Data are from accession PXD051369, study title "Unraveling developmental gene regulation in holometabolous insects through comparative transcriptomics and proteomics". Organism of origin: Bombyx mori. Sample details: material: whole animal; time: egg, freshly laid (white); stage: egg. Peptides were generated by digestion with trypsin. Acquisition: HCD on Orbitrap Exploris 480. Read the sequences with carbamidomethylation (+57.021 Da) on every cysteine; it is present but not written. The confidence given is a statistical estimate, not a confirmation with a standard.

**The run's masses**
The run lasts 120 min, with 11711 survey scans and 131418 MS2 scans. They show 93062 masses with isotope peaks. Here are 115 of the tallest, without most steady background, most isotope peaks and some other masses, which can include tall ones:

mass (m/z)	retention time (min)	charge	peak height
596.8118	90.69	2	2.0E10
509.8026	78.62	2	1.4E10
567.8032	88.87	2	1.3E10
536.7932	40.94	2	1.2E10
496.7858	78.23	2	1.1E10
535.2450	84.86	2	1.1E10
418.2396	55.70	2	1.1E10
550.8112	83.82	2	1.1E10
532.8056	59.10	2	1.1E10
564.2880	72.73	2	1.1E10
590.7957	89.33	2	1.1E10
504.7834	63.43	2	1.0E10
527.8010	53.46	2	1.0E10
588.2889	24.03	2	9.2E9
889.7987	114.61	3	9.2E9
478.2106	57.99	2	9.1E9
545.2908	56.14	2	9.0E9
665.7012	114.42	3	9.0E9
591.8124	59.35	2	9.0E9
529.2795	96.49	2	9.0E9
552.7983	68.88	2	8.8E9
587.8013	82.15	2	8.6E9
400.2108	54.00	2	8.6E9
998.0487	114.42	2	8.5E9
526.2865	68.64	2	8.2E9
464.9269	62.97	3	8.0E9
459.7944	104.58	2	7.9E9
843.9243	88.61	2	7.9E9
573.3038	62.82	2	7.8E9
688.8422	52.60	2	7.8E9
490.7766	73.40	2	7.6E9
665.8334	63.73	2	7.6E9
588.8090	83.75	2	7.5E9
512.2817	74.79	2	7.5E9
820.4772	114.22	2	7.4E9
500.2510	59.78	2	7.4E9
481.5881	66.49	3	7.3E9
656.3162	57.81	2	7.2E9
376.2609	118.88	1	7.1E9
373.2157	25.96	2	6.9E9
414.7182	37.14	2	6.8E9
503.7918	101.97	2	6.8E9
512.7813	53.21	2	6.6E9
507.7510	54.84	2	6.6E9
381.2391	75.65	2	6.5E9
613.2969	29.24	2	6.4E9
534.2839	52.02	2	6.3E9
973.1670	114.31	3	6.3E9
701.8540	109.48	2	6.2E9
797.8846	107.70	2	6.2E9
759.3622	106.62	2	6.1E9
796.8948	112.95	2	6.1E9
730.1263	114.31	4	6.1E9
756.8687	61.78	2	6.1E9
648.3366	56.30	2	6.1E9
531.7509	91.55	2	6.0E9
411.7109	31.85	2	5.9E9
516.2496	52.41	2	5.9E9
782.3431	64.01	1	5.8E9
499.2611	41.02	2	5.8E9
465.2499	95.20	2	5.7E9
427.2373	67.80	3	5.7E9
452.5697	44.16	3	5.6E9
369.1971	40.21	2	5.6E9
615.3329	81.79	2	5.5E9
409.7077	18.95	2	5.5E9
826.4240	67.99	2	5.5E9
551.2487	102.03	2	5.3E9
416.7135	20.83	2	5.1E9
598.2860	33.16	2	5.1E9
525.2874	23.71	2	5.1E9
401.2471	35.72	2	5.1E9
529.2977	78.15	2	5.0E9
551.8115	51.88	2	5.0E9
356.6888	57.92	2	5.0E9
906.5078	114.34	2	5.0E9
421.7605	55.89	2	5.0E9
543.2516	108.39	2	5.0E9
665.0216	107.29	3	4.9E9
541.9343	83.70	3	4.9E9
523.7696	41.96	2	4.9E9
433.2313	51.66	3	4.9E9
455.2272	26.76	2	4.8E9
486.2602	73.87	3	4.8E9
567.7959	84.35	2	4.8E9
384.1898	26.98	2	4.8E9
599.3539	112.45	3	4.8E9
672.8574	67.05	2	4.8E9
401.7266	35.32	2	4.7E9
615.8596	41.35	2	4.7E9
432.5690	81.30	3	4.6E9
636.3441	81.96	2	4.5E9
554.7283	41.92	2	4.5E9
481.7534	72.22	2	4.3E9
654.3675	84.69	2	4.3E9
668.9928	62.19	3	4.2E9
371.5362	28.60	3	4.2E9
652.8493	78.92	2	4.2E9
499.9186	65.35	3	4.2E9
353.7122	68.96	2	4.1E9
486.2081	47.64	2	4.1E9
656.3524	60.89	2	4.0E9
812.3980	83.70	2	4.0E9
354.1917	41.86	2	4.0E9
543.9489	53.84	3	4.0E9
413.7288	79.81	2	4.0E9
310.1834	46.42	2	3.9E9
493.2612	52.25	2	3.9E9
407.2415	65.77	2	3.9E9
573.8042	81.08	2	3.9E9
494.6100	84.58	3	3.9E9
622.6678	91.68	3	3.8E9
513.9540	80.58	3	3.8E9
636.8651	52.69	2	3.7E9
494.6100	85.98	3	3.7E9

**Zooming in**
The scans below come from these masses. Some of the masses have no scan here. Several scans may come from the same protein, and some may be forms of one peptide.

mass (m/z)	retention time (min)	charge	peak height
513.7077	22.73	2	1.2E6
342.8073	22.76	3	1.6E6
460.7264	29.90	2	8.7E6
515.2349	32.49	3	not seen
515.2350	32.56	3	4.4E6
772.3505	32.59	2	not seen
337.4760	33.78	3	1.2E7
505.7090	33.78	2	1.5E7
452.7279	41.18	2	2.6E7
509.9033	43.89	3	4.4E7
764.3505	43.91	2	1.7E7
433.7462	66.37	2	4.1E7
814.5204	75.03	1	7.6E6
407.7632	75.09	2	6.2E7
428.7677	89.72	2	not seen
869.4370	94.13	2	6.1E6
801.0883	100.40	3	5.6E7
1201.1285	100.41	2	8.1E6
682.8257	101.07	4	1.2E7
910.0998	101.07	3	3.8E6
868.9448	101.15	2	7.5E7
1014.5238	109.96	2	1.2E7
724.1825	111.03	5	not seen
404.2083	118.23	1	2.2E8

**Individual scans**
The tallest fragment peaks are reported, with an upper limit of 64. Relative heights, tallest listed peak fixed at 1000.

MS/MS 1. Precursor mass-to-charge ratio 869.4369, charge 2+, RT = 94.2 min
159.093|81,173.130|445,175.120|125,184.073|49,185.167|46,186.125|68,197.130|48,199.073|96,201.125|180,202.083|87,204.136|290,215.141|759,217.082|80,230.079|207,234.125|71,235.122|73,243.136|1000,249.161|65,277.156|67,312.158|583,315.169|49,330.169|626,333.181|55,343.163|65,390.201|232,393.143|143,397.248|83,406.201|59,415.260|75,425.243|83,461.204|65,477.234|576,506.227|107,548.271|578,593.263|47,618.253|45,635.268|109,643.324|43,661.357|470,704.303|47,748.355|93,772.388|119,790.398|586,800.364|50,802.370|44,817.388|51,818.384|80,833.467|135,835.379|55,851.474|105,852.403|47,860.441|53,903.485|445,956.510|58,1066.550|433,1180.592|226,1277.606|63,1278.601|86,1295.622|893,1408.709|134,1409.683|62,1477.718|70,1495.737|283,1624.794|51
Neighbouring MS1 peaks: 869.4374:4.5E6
Call: IESLN[+0.9840]NYLELASGEGK - 98%
What each peak is:
* 243.136 = b2
* 1295.622 = y12
* 215.141 = a2
* 330.169 = b3
* 790.398 = y8
* 312.158 = b3-H2O
* 548.271 = y6
* 477.234 = y5
* 661.357 = y7
* 903.485 = y9
* 173.130 = int SL-CO
* 1066.550 = y10
* 204.136 = y2
* 1495.737 = y14
* 390.201 = y4
* 1180.592 = y11
* 230.079 = int N[+0.9840]N
* 201.125 = int SL
* 393.143 = int N[+0.9840]NY
* 1408.709 = y13
* 772.388 = y8-H2O
* 506.227 = int LN[+0.9840]NY
* 199.073 = int ES-H2O
* 202.083 = int N[+0.9840]N-CO
* 1278.601 = y12-NH3
* 425.243 = b4-H2O
* 217.082 = int ES
* 1477.718 = y14-H2O
* 186.125 = y2-H2O
* 277.156 = int YL
* 249.161 = int YL-CO
* 343.163 = int LN[+0.9840]N
* 1277.606 = y12-H2O
* 406.201 = int YLE
* 333.181 = y3
* 1624.794 = y15
* 315.169 = y3-H2O

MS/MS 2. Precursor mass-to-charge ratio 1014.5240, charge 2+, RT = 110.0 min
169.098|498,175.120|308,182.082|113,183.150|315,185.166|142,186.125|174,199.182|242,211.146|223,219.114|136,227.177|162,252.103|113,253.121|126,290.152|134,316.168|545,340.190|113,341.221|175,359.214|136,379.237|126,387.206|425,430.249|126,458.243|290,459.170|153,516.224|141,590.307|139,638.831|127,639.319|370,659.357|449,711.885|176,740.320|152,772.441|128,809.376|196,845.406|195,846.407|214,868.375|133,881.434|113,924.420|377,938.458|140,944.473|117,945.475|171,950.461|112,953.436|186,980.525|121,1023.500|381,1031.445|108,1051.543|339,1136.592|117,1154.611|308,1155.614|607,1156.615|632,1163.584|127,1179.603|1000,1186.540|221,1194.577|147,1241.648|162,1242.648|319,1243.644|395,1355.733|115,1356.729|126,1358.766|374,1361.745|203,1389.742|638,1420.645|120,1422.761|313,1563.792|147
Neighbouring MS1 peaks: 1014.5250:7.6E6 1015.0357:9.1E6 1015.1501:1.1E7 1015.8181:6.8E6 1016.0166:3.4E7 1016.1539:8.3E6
Call: IINVGSHCGLQPLPAFAAY - 99%
What each peak is:
* 1179.603 = b11
* 1389.742 = b13
* 316.168 = int PAF
* 387.206 = int PAFA
* 639.319 = y6
* 1051.543 = b10
* 458.243 = int PAFAA
* 199.182 = a2
* 1361.745 = a13
* 341.221 = b3
* 227.177 = b2
* 938.458 = b9
* 590.307 = b11++
* 290.152 = int AFA
* 638.831 = b12++
* 379.237 = int PLPA
* 253.121 = y2
* 881.434 = b8
* 182.082 = y1

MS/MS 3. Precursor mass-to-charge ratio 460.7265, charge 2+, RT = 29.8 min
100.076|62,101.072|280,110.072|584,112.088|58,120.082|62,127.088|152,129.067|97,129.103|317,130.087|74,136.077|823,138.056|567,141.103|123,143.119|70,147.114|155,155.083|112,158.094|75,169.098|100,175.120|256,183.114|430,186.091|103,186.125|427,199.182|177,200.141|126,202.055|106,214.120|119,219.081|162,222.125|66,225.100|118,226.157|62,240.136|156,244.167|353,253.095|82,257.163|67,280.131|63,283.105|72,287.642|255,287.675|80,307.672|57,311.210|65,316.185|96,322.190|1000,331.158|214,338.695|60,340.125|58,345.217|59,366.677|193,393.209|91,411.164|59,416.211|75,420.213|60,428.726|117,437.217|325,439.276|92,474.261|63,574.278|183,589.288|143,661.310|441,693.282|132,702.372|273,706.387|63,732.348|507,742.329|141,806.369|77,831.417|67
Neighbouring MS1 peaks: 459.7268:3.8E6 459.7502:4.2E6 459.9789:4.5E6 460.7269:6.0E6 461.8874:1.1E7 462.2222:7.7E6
Call: AM[+15.9949]LDETPK - 90%
What each peak is:
* 244.167 = y2
* 129.103 = y1-H2O
* 702.372 = y6
* 219.081 = b2
* 147.114 = y1
* 589.288 = y5
* 428.726 = parent-CH4SO++
* 155.083 = b2-CH4SO
* 130.087 = y1-NH3
* 474.261 = y4
* 226.157 = y2-H2O
* 345.217 = y3

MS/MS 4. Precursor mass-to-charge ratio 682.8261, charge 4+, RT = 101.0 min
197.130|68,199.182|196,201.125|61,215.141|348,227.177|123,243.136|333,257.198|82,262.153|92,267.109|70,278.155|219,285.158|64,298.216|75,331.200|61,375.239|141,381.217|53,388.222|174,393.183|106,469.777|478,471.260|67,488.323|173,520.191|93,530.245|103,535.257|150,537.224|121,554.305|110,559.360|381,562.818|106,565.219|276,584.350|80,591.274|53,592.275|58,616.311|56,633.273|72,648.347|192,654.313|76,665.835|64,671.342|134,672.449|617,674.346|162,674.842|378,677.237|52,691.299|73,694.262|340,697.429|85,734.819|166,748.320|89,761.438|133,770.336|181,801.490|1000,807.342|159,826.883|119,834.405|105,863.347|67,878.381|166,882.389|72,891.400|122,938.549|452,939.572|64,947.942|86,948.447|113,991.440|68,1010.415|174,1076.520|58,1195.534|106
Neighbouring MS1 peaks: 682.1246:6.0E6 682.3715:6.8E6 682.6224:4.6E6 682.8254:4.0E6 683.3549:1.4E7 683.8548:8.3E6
Call: IESLNNYLELASGEGKFDSMHDMK - 99%
What each peak is:
* 215.141 = a2
* 243.136 = b2
* 278.155 = y2
* 770.336 = y14++
* 1010.415 = y8
* 734.819 = y13++
* 671.342 = b6
* 891.400 = y16++
* 826.883 = y15++
* 948.447 = y17++ iso1
* 393.183 = y3
* 1195.534 = y10
* 834.405 = b7
* 530.245 = y4
* 748.320 = y6
* 947.942 = y17++
* 654.313 = b6-NH3
* 691.299 = y12++
* 882.389 = y16-H2O++
* 863.347 = y7
* 1076.520 = b9

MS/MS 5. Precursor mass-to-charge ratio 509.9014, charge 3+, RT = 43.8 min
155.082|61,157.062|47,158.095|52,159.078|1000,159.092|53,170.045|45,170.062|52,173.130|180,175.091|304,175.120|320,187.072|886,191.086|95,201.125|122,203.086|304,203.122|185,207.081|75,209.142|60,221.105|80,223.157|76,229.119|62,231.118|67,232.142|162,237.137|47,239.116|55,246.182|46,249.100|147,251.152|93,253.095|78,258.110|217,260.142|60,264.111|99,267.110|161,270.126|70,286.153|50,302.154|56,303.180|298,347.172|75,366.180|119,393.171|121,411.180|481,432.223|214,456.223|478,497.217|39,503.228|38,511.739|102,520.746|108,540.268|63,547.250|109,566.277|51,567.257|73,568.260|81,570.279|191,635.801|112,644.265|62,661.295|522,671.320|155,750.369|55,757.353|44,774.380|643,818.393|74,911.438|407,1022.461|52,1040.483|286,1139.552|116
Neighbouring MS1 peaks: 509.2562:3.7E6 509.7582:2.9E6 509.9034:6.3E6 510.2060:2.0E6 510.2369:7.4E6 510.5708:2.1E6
Call: GEAMVEHLNDEQR - 99%
What each peak is:
* 159.078 = a2
* 187.072 = b2
* 774.380 = y6
* 661.295 = y5
* 456.223 = y7++
* 911.438 = y7
* 175.120 = y1
* 175.091 = int AM-CO
* 203.086 = int AM
* 303.180 = y2
* 1040.483 = y8
* 258.110 = b3
* 432.223 = y3
* 570.279 = y9++
* 203.122 = int MV-CO
* 267.110 = int EH
* 671.320 = y11++
* 249.100 = int EH-H2O
* 201.125 = int VE-CO
* 366.180 = int VEH
* 1139.552 = y9
* 635.801 = y10++
* 547.250 = y4
* 520.746 = y8++
* 511.739 = y8-H2O++
* 251.152 = int HL
* 223.157 = int HL-CO
* 231.118 = int MV
* 229.119 = int VE
* 644.265 = y5-NH3
* 302.154 = int AMV
* 239.116 = int EH-CO
* 158.095 = y1-NH3
* 286.153 = y2-NH3
* 757.353 = y6-NH3

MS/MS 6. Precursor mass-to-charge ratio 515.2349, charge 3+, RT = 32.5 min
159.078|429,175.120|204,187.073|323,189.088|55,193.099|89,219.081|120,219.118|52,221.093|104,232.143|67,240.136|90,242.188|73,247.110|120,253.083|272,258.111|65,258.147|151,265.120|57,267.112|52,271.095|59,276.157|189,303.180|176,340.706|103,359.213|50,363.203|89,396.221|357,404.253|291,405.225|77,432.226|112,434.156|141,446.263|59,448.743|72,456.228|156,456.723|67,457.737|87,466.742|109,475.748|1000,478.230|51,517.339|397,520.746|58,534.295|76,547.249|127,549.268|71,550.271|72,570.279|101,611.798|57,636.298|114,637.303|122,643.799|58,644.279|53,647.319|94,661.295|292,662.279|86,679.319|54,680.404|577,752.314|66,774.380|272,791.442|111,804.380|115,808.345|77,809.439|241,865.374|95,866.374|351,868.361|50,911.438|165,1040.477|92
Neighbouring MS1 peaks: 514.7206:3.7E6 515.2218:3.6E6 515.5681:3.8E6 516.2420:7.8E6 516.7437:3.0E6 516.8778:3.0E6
Compared with scan 5, this peptide measures about 16.00 Da heavier. Shared peaks include scan 5's y4, y5, y6, y7, y7++, y8, y8++ and y9++. Moved by the same mass, divided by the ion's charge: that scan's y10++ to 643.799, y11++ to 679.319.
Call: GEAM[+15.9949]VEHLNDEQR - 99%
What each peak is:
* 159.078 = a2
* 187.073 = b2
* 661.295 = y5
* 774.380 = y6
* 175.120 = y1
* 303.180 = y2
* 911.438 = y7
* 456.228 = y7++
* 547.249 = y4
* 432.226 = y3
* 570.279 = y9++
* 647.319 = y11-CH4SO++
* 1040.477 = y8
* 752.314 = b7-H2O
* 258.111 = b3
* 643.799 = y10++
* 520.746 = y8++
* 265.120 = y4-H2O++
* 611.798 = y10-CH4SO++
* 679.319 = y11++

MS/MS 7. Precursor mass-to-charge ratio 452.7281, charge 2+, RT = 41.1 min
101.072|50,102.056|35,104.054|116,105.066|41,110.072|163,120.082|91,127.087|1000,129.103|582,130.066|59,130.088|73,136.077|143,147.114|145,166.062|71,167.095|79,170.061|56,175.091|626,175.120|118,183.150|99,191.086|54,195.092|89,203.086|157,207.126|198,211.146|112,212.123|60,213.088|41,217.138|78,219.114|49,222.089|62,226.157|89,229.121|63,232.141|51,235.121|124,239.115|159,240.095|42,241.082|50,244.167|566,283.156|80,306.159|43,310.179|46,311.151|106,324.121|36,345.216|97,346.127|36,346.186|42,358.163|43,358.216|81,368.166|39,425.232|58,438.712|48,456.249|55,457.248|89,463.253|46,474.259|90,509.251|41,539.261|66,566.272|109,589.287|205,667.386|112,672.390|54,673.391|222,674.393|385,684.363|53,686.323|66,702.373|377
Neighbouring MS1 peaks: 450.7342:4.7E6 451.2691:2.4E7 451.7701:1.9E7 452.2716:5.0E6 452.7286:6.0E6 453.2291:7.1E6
Against scan 3, the neutral mass is about 16.00 Da lighter. The peaks in common include that scan's y1, y2, y3, y4, y5 and y6. Shifted by that mass: that scan's b2 to 203.086.
Call: AMLDETPK - 99%
What each peak is:
* 175.091 = a2
* 129.103 = y1-H2O
* 244.167 = y2
* 702.373 = y6
* 589.287 = y5
* 203.086 = b2
* 147.114 = y1
* 104.054 = Imm-M
* 345.216 = y3
* 474.259 = y4
* 226.157 = y2-H2O
* 130.088 = y1-NH3
* 229.121 = y4-NH3++
* 456.249 = y4-H2O
* 684.363 = y6-H2O
* 358.163 = int LDE
* 346.127 = int DET
* 102.056 = Imm-E

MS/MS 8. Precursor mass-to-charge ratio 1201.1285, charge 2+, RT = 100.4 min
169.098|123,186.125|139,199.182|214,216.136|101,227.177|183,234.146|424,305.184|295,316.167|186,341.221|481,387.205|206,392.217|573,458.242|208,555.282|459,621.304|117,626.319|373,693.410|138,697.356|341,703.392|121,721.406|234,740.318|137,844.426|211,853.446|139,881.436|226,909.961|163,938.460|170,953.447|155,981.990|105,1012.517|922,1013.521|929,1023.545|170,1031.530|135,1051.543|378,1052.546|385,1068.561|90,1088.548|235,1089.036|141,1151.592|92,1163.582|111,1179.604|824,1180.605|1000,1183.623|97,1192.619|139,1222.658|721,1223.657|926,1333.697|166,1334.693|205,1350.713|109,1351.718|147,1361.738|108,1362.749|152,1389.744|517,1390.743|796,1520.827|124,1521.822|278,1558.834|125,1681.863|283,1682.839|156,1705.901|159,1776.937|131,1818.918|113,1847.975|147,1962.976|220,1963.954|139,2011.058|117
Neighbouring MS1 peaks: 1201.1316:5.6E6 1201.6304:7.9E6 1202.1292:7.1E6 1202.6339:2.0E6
Compared with scan 2, this peptide measures about 373.21 Da heavier. Shared peaks include that scan's b2, b3, b8, b9, b10, b11 and b13. Moved by the same mass: scan 2's y1 to 555.282 (y5 here), y2 to 626.319 (y6 here), y6 to 1012.517 (y10 here).
Call: IINVGSHCGLQPLPAFAAYSASK - 99%
What each peak is:
* 1180.605 = b11 iso1
* 1013.521 = y10 iso1
* 1223.657 = y12 iso1
* 1012.517 = y10
* 1179.604 = b11
* 1390.743 = b13 iso1
* 1222.658 = y12
* 392.217 = y4
* 1389.744 = b13
* 341.221 = b3
* 555.282 = y5
* 234.146 = y2
* 1052.546 = b10 iso1
* 1051.543 = b10
* 626.319 = y6
* 697.356 = y7
* 305.184 = y3
* 721.406 = b7
* 881.436 = b8
* 199.182 = a2
* 844.426 = y8
* 458.242 = int PAFAA
* 387.205 = int PAFA
* 1334.693 = y13-NH3 iso1
* 316.167 = int PAF
* 227.177 = b2
* 938.460 = b9
* 1023.545 = a10
* 1333.697 = y13-NH3
* 1362.749 = a13 iso1
* 1351.718 = y13 iso1
* 853.446 = a8
* 1192.619 = parent-NH3++
* 693.410 = a7
* 1520.827 = y15
* 169.098 = int PA
* 703.392 = b7-H2O
* 621.304 = int PAFAAY
* 1350.713 = y13
* 1361.738 = a13
* 216.136 = y2-H2O

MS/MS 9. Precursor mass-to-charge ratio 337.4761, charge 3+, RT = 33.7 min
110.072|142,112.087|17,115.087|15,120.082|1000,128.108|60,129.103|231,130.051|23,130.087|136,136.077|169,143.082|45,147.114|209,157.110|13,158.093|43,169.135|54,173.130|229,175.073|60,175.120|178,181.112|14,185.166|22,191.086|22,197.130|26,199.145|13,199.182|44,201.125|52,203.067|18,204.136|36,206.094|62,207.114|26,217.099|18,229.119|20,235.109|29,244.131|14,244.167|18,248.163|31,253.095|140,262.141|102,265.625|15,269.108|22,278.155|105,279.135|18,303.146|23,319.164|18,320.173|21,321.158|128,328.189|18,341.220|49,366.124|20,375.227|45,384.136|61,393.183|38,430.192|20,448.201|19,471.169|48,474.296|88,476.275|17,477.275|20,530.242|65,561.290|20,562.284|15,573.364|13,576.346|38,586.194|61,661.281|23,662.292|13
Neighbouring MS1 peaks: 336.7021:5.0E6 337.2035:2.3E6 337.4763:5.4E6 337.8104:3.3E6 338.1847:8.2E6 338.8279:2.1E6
Relative to scan 4, this peptide measures about 1717.87 Da lighter. Shared peaks include that scan's y2, y3 and y4.
Call: FDSMHDMK - 99%
What each peak is:
* 120.082 = Imm-F
* 129.103 = y1-H2O
* 147.114 = y1
* 110.072 = Imm-H
* 253.095 = int HD
* 130.087 = y1-NH3
* 278.155 = y2
* 530.242 = y4
* 384.136 = int MHD
* 175.073 = int DS-CO
* 471.169 = int DSMH
* 393.183 = y3
* 235.109 = a2
* 661.281 = y5
* 269.108 = int MH
* 203.067 = int DS
* 265.625 = y4++

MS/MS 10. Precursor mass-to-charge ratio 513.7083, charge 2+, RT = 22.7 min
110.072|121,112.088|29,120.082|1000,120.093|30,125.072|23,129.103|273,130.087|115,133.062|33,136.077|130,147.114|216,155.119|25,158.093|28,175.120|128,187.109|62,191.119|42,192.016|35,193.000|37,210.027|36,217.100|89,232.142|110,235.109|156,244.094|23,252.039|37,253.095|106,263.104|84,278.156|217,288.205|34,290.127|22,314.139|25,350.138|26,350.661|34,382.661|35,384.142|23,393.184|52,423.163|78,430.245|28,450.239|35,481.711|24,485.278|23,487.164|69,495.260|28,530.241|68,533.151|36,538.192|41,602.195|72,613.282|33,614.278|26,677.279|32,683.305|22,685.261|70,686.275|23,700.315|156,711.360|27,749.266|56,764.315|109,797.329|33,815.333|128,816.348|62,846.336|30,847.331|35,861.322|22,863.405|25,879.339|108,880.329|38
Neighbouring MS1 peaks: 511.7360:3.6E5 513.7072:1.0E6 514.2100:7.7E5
Compared with scan 9, this peptide measures about 16.00 Da heavier. Shared peaks include that scan's y1, y2, y3 and y4. Moved by the same mass: scan 9's y5 to 677.279.
Call: FDSM[+15.9949]HDMK - 99%
What each peak is:
* 120.082 = Imm-F
* 129.103 = y1-H2O
* 278.156 = y2
* 147.114 = y1
* 700.315 = y6-CH4SO
* 235.109 = a2
* 110.072 = Imm-H
* 130.087 = y1-NH3
* 764.315 = y6
* 879.339 = y7
* 253.095 = int HD
* 263.104 = b2
* 685.261 = b6-CH4SO
* 487.164 = int DSM[+15.9949]H
* 530.241 = y4
* 749.266 = b6
* 393.184 = y3
* 382.661 = y6++
* 350.661 = y6-CH4SO++
* 613.282 = y5-CH4SO
* 677.279 = y5
* 350.138 = b3
* 481.711 = parent-CH4SO++
* 861.322 = y7-H2O

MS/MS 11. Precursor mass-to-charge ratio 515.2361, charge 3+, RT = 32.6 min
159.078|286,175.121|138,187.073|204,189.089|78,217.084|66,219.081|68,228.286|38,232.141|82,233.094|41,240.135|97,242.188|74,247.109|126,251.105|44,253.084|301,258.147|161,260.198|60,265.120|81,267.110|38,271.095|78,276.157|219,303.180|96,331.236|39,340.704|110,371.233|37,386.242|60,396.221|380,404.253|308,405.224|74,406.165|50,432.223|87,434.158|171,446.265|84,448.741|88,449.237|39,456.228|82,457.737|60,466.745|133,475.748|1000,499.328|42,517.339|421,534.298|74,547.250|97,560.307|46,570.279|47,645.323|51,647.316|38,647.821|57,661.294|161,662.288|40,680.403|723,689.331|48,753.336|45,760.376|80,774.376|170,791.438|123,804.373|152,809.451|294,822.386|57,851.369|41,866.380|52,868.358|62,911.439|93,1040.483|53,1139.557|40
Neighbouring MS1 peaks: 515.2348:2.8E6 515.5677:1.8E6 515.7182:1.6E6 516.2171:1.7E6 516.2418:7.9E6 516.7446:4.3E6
Same precursor as scan 6 and at about the same time. Recurring here: scan 6's y3, y4, y5, y6, y7, y7++, y8 and y9++.
Call: GEAM[+15.9949]VEHLNDEQR - 99%
What each peak is:
* 159.078 = a2
* 187.073 = b2
* 774.376 = y6
* 661.294 = y5
* 175.121 = y1
* 547.250 = y4
* 303.180 = y2
* 911.439 = y7
* 432.223 = y3
* 456.228 = y7++
* 1040.483 = y8
* 570.279 = y9++
* 1139.557 = y9

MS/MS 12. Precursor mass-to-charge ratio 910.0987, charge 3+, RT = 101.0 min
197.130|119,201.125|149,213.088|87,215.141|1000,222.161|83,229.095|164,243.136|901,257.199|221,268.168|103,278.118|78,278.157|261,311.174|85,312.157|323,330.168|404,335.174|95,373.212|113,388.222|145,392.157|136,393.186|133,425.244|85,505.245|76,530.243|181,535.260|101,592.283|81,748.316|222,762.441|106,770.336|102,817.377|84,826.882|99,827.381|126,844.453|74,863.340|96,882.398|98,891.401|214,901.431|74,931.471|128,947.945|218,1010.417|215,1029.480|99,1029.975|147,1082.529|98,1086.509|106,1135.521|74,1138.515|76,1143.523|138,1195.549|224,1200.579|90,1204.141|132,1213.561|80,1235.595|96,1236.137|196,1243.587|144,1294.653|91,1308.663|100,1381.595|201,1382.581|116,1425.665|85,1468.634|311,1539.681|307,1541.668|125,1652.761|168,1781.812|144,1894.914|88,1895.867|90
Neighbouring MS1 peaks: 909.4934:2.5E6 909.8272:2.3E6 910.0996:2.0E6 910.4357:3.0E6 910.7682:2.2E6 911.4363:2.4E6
The same neutral mass as scan 4, at another charge and at about the same time. The peaks in common include scan 4's y6, y7, y8, y10, y14++, y15++, y16++ and y17++.
Call: IESLNNYLELASGEGKFDSMHDMK - 99%
What each peak is:
* 215.141 = a2
* 243.136 = b2
* 330.168 = b3
* 312.157 = b3-H2O
* 1468.634 = y13
* 1539.681 = y14
* 278.157 = y2
* 1195.549 = y10
* 748.316 = y6
* 947.945 = y17++
* 1010.417 = y8
* 891.401 = y16++
* 1381.595 = y12
* 530.243 = y4
* 1652.761 = y15
* 229.095 = int NN
* 201.125 = int SL
* 1029.975 = y18++ iso1
* 1781.812 = y16
* 1243.587 = y22++
* 1143.523 = y20++
* 393.186 = y3
* 827.381 = y15++ iso1
* 1086.509 = y19++
* 770.336 = y14++
* 1029.480 = y18++
* 826.882 = y15++
* 882.398 = y16-H2O++
* 863.340 = y7
* 1894.914 = y17
* 425.244 = b4-H2O
* 817.377 = b7-NH3
* 278.118 = int NY
* 1138.515 = y9
* 505.245 = int LNNY

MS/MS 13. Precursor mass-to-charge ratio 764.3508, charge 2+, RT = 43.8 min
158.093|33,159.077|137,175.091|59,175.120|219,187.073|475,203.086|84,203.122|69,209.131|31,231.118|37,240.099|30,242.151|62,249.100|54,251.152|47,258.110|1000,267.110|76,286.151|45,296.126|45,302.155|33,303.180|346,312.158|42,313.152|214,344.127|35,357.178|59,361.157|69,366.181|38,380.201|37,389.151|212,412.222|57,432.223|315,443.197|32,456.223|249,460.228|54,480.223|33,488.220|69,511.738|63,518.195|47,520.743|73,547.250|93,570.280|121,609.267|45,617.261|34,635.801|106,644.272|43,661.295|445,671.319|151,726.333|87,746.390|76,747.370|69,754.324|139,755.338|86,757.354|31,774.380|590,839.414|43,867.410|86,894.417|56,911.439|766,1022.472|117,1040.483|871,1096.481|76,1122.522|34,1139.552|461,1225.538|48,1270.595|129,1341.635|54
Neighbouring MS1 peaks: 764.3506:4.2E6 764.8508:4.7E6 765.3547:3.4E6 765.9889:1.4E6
Same neutral mass as scan 5, in a different charge state and at about the same time. The peaks in common include that scan's y7, y7++, y8, y8++, y9, y9++, y10++ and y11++.
Call: GEAMVEHLNDEQR - 99%
What each peak is:
* 258.110 = b3
* 1040.483 = y8
* 911.439 = y7
* 774.380 = y6
* 187.073 = b2
* 1139.552 = y9
* 661.295 = y5
* 303.180 = y2
* 432.223 = y3
* 456.223 = y7++
* 175.120 = y1
* 389.151 = b4
* 671.319 = y11++
* 754.324 = b7
* 159.077 = a2
* 1270.595 = y10
* 570.280 = y9++
* 1022.472 = y8-H2O
* 635.801 = y10++
* 547.250 = y4
* 726.333 = a7
* 867.410 = b8
* 203.086 = int AM
* 267.110 = int EH
* 1096.481 = b10
* 520.743 = y8++
* 361.157 = a4
* 488.220 = b5
* 203.122 = int MV-CO
* 511.738 = y8-H2O++
* 175.091 = int AM-CO
* 894.417 = y7-NH3
* 249.100 = int EH-H2O
* 460.228 = a5
* 1341.635 = y11
* 251.152 = int HL
* 286.151 = y2-NH3
* 644.272 = y5-NH3
* 839.414 = a8
* 366.181 = int VEH
* 231.118 = int MV
* 617.261 = b6
* 1122.522 = y9-NH3
* 480.223 = int HLND
* 302.155 = int AMV
* 158.093 = y1-NH3
* 757.354 = y6-NH3
* 240.099 = b3-H2O

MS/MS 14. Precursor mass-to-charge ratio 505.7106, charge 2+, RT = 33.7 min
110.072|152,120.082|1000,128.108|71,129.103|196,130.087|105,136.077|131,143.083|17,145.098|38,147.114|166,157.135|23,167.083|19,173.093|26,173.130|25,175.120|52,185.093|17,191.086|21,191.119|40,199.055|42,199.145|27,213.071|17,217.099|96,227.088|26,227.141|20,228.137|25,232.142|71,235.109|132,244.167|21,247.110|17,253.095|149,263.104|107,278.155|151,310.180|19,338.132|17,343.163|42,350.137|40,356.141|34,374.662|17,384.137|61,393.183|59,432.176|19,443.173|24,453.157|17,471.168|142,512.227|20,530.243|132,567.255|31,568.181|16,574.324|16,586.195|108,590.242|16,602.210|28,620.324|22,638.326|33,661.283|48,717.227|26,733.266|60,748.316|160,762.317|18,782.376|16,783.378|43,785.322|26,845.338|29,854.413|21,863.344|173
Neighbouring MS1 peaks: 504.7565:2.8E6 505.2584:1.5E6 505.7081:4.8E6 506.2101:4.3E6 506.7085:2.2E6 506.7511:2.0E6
The same neutral mass as scan 9, at another charge and at about the same time. Shared peaks include that scan's y1, y2, y3, y4 and y5.
Call: FDSMHDMK - 99%
What each peak is:
* 120.082 = Imm-F
* 129.103 = y1-H2O
* 863.344 = y7
* 147.114 = y1
* 748.316 = y6
* 110.072 = Imm-H
* 278.155 = y2
* 253.095 = int HD
* 471.168 = int DSMH
* 530.243 = y4
* 235.109 = a2
* 263.104 = b2
* 130.087 = y1-NH3
* 384.137 = int MHD
* 733.266 = b6
* 393.183 = y3
* 661.283 = y5
* 350.137 = b3
* 356.141 = int SMH
* 845.338 = y7-H2O
* 512.227 = y4-H2O
* 432.176 = y7++
* 338.132 = int SMH-H2O
* 374.662 = y6++

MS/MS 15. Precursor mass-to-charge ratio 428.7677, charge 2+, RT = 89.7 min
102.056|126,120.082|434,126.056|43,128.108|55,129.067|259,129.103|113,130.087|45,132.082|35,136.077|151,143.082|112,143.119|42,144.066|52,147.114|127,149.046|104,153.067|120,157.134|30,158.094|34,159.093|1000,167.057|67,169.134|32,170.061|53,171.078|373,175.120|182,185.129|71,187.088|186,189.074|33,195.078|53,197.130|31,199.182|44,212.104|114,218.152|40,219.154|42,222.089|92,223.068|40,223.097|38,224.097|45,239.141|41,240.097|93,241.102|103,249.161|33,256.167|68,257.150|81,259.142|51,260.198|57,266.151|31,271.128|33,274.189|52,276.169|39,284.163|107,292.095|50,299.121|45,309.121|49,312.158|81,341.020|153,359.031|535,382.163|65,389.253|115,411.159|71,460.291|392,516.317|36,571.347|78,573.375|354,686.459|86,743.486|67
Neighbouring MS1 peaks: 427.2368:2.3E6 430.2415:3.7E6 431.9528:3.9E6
Call: [+42.0106]-AGLLALTR - 80%; alternatively none of these - 20%
What each peak is:
* 460.291 = y4
* 171.078 = b2
* 573.375 = y5
* 175.120 = y1
* 153.067 = b2-H2O
* 389.253 = y3
* 143.082 = a2
* 284.163 = b3
* 686.459 = y6
* 256.167 = a3
* 743.486 = y7
* 259.142 = y2-NH3
* 276.169 = y2
* 158.094 = y1-NH3
* 266.151 = b3-H2O

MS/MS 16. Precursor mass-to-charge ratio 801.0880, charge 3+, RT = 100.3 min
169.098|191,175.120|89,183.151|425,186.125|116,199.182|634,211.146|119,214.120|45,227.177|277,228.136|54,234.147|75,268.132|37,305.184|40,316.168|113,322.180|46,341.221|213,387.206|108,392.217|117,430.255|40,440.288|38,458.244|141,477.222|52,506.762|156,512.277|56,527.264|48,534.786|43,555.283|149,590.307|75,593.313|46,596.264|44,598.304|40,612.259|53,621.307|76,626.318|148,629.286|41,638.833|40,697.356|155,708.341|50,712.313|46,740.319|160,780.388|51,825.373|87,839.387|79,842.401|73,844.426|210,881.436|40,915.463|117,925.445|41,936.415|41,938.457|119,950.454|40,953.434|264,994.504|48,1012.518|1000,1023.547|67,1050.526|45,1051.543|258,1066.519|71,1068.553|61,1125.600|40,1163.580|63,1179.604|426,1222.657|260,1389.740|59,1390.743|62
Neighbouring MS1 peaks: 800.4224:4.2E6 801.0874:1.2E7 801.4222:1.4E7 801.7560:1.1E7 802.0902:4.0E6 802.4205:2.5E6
The same neutral mass as scan 8, at another charge and at about the same time. Shared peaks include scan 8's y3, y4, y5, y6, y7, y8, y10 and y12.
Call: IINVGSHCGLQPLPAFAAYSASK - 99%
What each peak is:
* 1012.518 = y10
* 199.182 = a2
* 1179.604 = b11
* 183.151 = int PL-CO
* 227.177 = b2
* 1222.657 = y12
* 1051.543 = b10
* 341.221 = b3
* 844.426 = y8
* 169.098 = int PA
* 506.762 = y10++
* 697.356 = y7
* 555.283 = y5
* 626.318 = y6
* 458.244 = int PAFAA
* 938.457 = b9
* 211.146 = int PL
* 915.463 = y9
* 392.217 = y4
* 186.125 = int NV-CO
* 316.168 = int PAF
* 387.206 = int PAFA
* 621.307 = int PAFAAY
* 590.307 = b11++
* 234.147 = y2
* 1023.547 = a10
* 1390.743 = b13 iso1
* 1389.740 = b13
* 228.136 = int IN
* 994.504 = y10-H2O
* 214.120 = int NV
* 881.436 = b8
* 1125.600 = y11
* 638.833 = b12++
* 305.184 = y3
* 440.288 = b4

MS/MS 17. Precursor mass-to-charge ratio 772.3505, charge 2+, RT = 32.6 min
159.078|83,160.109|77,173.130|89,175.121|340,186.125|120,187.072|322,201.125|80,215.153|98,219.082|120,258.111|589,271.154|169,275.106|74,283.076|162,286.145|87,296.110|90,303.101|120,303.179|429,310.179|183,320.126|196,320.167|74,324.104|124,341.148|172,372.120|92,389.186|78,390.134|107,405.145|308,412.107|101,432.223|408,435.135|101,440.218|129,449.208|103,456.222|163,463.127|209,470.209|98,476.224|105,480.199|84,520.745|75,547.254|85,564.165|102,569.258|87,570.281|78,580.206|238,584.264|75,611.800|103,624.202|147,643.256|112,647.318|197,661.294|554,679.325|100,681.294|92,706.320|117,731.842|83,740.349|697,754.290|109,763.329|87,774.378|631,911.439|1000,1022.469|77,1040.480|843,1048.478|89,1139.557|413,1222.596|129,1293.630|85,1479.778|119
Same neutral mass as scan 11, in a different charge state and at about the same time. Recurring here: that scan's y4, y5, y6, y7, y7++, y8, y9 and y9++.
Call: GEAM[+15.9949]VEHLNDEQR - 99%
What each peak is:
* 911.439 = y7
* 1040.480 = y8
* 740.349 = parent-CH4SO++
* 774.378 = y6
* 258.111 = b3
* 661.294 = y5
* 303.179 = y2
* 1139.557 = y9
* 432.223 = y3
* 175.121 = y1
* 187.072 = b2
* 405.145 = b4
* 647.318 = y11-CH4SO++
* 341.148 = b4-CH4SO
* 456.222 = y7++
* 440.218 = b5-CH4SO
* 1222.596 = y10-CH4SO
* 219.082 = int AM[+15.9949]
* 706.320 = b7-CH4SO
* 679.325 = y11++
* 1048.478 = b10-CH4SO
* 569.258 = b6-CH4SO
* 1293.630 = y11-CH4SO
* 547.254 = y4
* 159.078 = a2
* 570.281 = y9++
* 1022.469 = y8-H2O
* 520.745 = y8++

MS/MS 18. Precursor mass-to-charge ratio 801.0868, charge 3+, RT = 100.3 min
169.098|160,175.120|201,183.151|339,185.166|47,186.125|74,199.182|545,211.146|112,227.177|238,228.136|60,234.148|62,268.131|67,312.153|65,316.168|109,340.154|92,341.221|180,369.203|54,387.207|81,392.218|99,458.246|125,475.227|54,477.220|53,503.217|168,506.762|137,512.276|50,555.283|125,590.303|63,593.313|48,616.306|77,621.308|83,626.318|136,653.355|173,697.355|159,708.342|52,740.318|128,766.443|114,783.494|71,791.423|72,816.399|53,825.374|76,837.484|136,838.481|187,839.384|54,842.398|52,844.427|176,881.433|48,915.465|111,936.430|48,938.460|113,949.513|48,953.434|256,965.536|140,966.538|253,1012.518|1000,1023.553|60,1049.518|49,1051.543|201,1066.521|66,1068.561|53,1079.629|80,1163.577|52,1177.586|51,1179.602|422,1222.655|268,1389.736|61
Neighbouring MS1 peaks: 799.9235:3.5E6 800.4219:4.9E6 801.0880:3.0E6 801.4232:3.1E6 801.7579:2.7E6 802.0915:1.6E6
The same precursor as scan 16 and at about the same time. The peaks in common include that scan's y5, y6, y7, y8, y9, y10, y10++ and y12.
Call: IINVGSHCGLQPLPAFAAYSASK - 99%
What each peak is:
* 1012.518 = y10
* 199.182 = a2
* 1179.602 = b11
* 183.151 = int PL-CO
* 1222.655 = y12
* 227.177 = b2
* 1051.543 = b10
* 341.221 = b3
* 844.427 = y8
* 169.098 = int PA
* 697.355 = y7
* 506.762 = y10++
* 626.318 = y6
* 458.246 = int PAFAA
* 555.283 = y5
* 938.460 = b9
* 211.146 = int PL
* 915.465 = y9
* 316.168 = int PAF
* 392.218 = y4
* 621.308 = int PAFAAY
* 387.207 = int PAFA
* 590.303 = b11++
* 234.148 = y2
* 1389.736 = b13
* 1023.553 = a10
* 228.136 = int IN
* 881.433 = b8

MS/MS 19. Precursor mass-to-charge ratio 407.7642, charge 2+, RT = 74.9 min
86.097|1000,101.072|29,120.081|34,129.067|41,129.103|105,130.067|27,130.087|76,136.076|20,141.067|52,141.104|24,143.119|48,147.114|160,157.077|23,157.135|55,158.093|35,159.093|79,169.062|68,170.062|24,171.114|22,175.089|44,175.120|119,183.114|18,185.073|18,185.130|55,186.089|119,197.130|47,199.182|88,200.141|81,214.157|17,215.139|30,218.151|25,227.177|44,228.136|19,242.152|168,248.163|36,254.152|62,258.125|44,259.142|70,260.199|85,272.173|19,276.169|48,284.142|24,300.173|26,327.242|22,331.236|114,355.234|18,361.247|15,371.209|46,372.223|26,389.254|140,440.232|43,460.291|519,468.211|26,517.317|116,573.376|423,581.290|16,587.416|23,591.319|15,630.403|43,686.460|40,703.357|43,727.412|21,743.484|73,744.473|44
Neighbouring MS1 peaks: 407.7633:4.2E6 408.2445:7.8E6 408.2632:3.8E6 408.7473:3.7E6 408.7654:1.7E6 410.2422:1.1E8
Call: AGLLALTR - 99%
What each peak is:
* 86.097 = Imm-L/I
* 460.291 = y4
* 573.376 = y5
* 242.152 = b3
* 389.254 = y3
* 175.120 = y1
* 199.182 = int LL-CO
* 743.484 = y7
* 259.142 = y2-NH3
* 185.130 = int LA
* 157.135 = int LA-CO
* 143.119 = int GL-CO
* 276.169 = y2
* 197.130 = int LT-H2O
* 227.177 = int LL
* 129.067 = b2
* 686.460 = y6
* 158.093 = y1-NH3
* 215.139 = int LT
* 101.072 = a2
* 372.223 = y3-NH3
* 327.242 = a4
* 171.114 = int GL
* 355.234 = b4
* 214.157 = a3

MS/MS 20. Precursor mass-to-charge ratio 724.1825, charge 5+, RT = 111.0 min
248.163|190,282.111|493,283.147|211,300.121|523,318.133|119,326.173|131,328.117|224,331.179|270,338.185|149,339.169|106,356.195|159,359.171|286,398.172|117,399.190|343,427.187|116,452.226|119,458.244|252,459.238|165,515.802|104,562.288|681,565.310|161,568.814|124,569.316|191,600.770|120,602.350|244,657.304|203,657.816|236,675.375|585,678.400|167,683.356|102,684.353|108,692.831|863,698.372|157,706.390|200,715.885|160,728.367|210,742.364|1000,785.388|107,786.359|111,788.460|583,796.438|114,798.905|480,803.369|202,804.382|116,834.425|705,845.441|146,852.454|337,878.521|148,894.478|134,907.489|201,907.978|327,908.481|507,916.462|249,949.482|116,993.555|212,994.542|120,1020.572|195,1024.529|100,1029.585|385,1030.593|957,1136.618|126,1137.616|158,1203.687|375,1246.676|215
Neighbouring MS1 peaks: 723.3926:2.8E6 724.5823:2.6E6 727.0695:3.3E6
Call: CLHLEHSEHGLAVIAFVPGGFVGSSNILLGQETK - 90%
What each peak is:
* 742.364 = b13++
* 692.831 = b12++
* 834.425 = b15++
* 562.288 = y5
* 675.375 = y6
* 788.460 = y7
* 798.905 = b14++
* 852.454 = y17++
* 458.244 = int PGGFV
* 1246.676 = y12
* 657.304 = b11++
* 248.163 = y2
* 338.185 = y6++
* 600.770 = b10++

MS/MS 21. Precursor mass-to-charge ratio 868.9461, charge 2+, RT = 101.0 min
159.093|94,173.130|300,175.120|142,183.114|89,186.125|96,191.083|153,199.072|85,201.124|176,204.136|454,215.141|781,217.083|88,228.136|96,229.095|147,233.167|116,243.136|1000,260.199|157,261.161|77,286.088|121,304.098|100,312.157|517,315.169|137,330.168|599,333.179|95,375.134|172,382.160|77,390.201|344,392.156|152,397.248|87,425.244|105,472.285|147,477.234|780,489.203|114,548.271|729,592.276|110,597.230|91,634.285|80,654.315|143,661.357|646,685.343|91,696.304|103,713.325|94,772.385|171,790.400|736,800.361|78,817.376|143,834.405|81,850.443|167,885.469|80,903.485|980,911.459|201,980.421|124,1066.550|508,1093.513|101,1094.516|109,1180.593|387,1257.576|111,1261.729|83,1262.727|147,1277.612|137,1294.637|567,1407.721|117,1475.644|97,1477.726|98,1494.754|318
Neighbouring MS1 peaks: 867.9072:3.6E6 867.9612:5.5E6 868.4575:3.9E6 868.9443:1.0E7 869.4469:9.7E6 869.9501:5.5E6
Compared with scan 1, this peptide measures about 0.98 Da lighter. Shared peaks include that scan's y4, y5, y6, y7, y8, y9, y10 and y11. Moved by the same mass: that scan's y12 to 1294.637, y13 to 1407.721, y14 to 1494.754.
Call: IESLNNYLELASGEGK - 99%
What each peak is:
* 243.136 = b2
* 903.485 = y9
* 215.141 = a2
* 477.234 = y5
* 790.400 = y8
* 548.271 = y6
* 661.357 = y7
* 330.168 = b3
* 1294.637 = y12
* 312.157 = b3-H2O
* 1066.550 = y10
* 204.136 = y2
* 1180.593 = y11
* 390.201 = y4
* 1494.754 = y14
* 173.130 = int SL-CO
* 201.124 = int SL
* 772.385 = y8-H2O
* 229.095 = int NN
* 654.315 = b6-NH3
* 817.376 = b7-NH3
* 1277.612 = y12-NH3
* 315.169 = y3-H2O
* 1407.721 = y13
* 425.244 = b4-H2O
* 1477.726 = y14-NH3
* 228.136 = int LN
* 186.125 = y2-H2O
* 333.179 = y3
* 183.114 = int SL-H2O
* 217.083 = int ES
* 199.072 = int ES-H2O
* 834.405 = b7
* 885.469 = y9-H2O

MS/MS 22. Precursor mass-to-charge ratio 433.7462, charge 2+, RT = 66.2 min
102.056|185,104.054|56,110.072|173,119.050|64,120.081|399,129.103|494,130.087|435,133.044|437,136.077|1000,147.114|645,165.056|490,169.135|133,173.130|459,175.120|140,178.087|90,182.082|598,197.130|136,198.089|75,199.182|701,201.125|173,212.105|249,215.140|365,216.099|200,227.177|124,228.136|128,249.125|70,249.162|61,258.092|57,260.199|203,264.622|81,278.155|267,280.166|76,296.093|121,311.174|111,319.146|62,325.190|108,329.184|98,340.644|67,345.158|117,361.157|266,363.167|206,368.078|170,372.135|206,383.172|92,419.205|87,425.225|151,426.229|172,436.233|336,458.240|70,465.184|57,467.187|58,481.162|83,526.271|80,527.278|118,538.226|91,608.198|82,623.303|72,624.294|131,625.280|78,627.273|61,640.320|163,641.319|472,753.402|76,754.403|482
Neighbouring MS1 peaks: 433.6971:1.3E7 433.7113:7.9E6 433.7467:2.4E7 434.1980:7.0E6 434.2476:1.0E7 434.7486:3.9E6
Call: ILNTFMK - 95%
What each peak is:
* 199.182 = a2
* 147.114 = y1
* 129.103 = y1-H2O
* 130.087 = y1-NH3
* 120.081 = Imm-F
* 278.155 = y2
* 363.167 = int NTF
* 640.320 = y5
* 425.225 = y3
* 227.177 = b2
* 345.158 = int NTF-H2O
* 311.174 = int LNT-H2O
* 329.184 = int LNT
* 526.271 = y4
* 753.402 = y6
* 104.054 = Imm-M

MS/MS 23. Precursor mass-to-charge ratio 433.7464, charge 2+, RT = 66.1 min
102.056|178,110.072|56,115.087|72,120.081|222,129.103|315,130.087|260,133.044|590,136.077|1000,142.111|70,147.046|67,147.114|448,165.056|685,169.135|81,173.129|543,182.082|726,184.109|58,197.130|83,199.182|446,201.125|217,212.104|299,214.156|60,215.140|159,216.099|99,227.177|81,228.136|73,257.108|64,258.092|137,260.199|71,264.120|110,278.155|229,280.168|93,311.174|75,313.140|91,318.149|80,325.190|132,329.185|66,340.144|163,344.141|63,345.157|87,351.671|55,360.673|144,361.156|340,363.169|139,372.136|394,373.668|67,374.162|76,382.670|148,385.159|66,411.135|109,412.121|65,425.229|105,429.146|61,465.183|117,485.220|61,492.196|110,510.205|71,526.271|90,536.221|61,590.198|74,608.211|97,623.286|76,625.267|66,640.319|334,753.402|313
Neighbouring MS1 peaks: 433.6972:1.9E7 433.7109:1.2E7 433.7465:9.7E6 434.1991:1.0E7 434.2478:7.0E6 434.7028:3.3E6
The same precursor as scan 22 and at about the same time. Shared peaks include scan 22's b2, y1, y2, y3, y4, y5 and y6.
Call: ILNTFMK - 95%
What each peak is:
* 147.114 = y1
* 199.182 = a2
* 640.319 = y5
* 129.103 = y1-H2O
* 753.402 = y6
* 130.087 = y1-NH3
* 278.155 = y2
* 120.081 = Imm-F
* 363.169 = int NTF
* 425.229 = y3
* 526.271 = y4
* 345.157 = int NTF-H2O
* 227.177 = b2
* 623.286 = y5-NH3
* 311.174 = int LNT-H2O
* 329.185 = int LNT

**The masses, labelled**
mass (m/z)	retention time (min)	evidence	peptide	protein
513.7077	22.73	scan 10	FDSM[+15.9949]HDMK	BmSDR1
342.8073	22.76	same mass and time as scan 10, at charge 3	FDSM[+15.9949]HDMK	BmSDR1
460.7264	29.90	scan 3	AM[+15.9949]LDETPK	BmSDR1
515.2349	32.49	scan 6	GEAM[+15.9949]VEHLNDEQR	BmSDR1
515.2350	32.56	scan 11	GEAM[+15.9949]VEHLNDEQR	BmSDR1
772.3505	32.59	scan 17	GEAM[+15.9949]VEHLNDEQR	BmSDR1
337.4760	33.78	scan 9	FDSMHDMK	BmSDR1
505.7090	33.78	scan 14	FDSMHDMK	BmSDR1
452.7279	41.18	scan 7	AMLDETPK	BmSDR1
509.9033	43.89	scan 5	GEAMVEHLNDEQR	BmSDR1
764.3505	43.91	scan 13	GEAMVEHLNDEQR	BmSDR1
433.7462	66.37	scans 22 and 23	ILNTFMK	BmSDR1
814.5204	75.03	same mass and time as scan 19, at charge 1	AGLLALTR	BmSDR1
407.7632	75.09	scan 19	AGLLALTR	BmSDR1
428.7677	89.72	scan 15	[+42.0106]-AGLLALTR (uncertain)	BmSDR1, if the peptide is right
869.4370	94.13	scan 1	IESLN[+0.9840]NYLELASGEGK	BmSDR1
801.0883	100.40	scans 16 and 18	IINVGSHCGLQPLPAFAAYSASK	BmSDR1
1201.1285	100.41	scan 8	IINVGSHCGLQPLPAFAAYSASK	BmSDR1
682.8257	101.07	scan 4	IESLNNYLELASGEGKFDSMHDMK	BmSDR1
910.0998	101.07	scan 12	IESLNNYLELASGEGKFDSMHDMK	BmSDR1
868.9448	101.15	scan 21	IESLNNYLELASGEGK	BmSDR1
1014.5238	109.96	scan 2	IINVGSHCGLQPLPAFAAY	BmSDR1
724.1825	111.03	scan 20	CLHLEHSEHGLAVIAFVPGGFVGSSNILLGQETK	BmSDR1
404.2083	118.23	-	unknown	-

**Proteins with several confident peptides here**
- Scans 1, 2, 3, 4, 5, 6, 7, 8, 9, 10, 11, 12, 13, 14, 16, 17, 18, 19, 20, 21, 22 and 23: 10 peptides of Short-chain dehydrogenase/reductase (BmSDR1, D4Q9I1). These scans cover residues 144-221 and 228-266 of its 306 residues. Scan 15 may belong here too.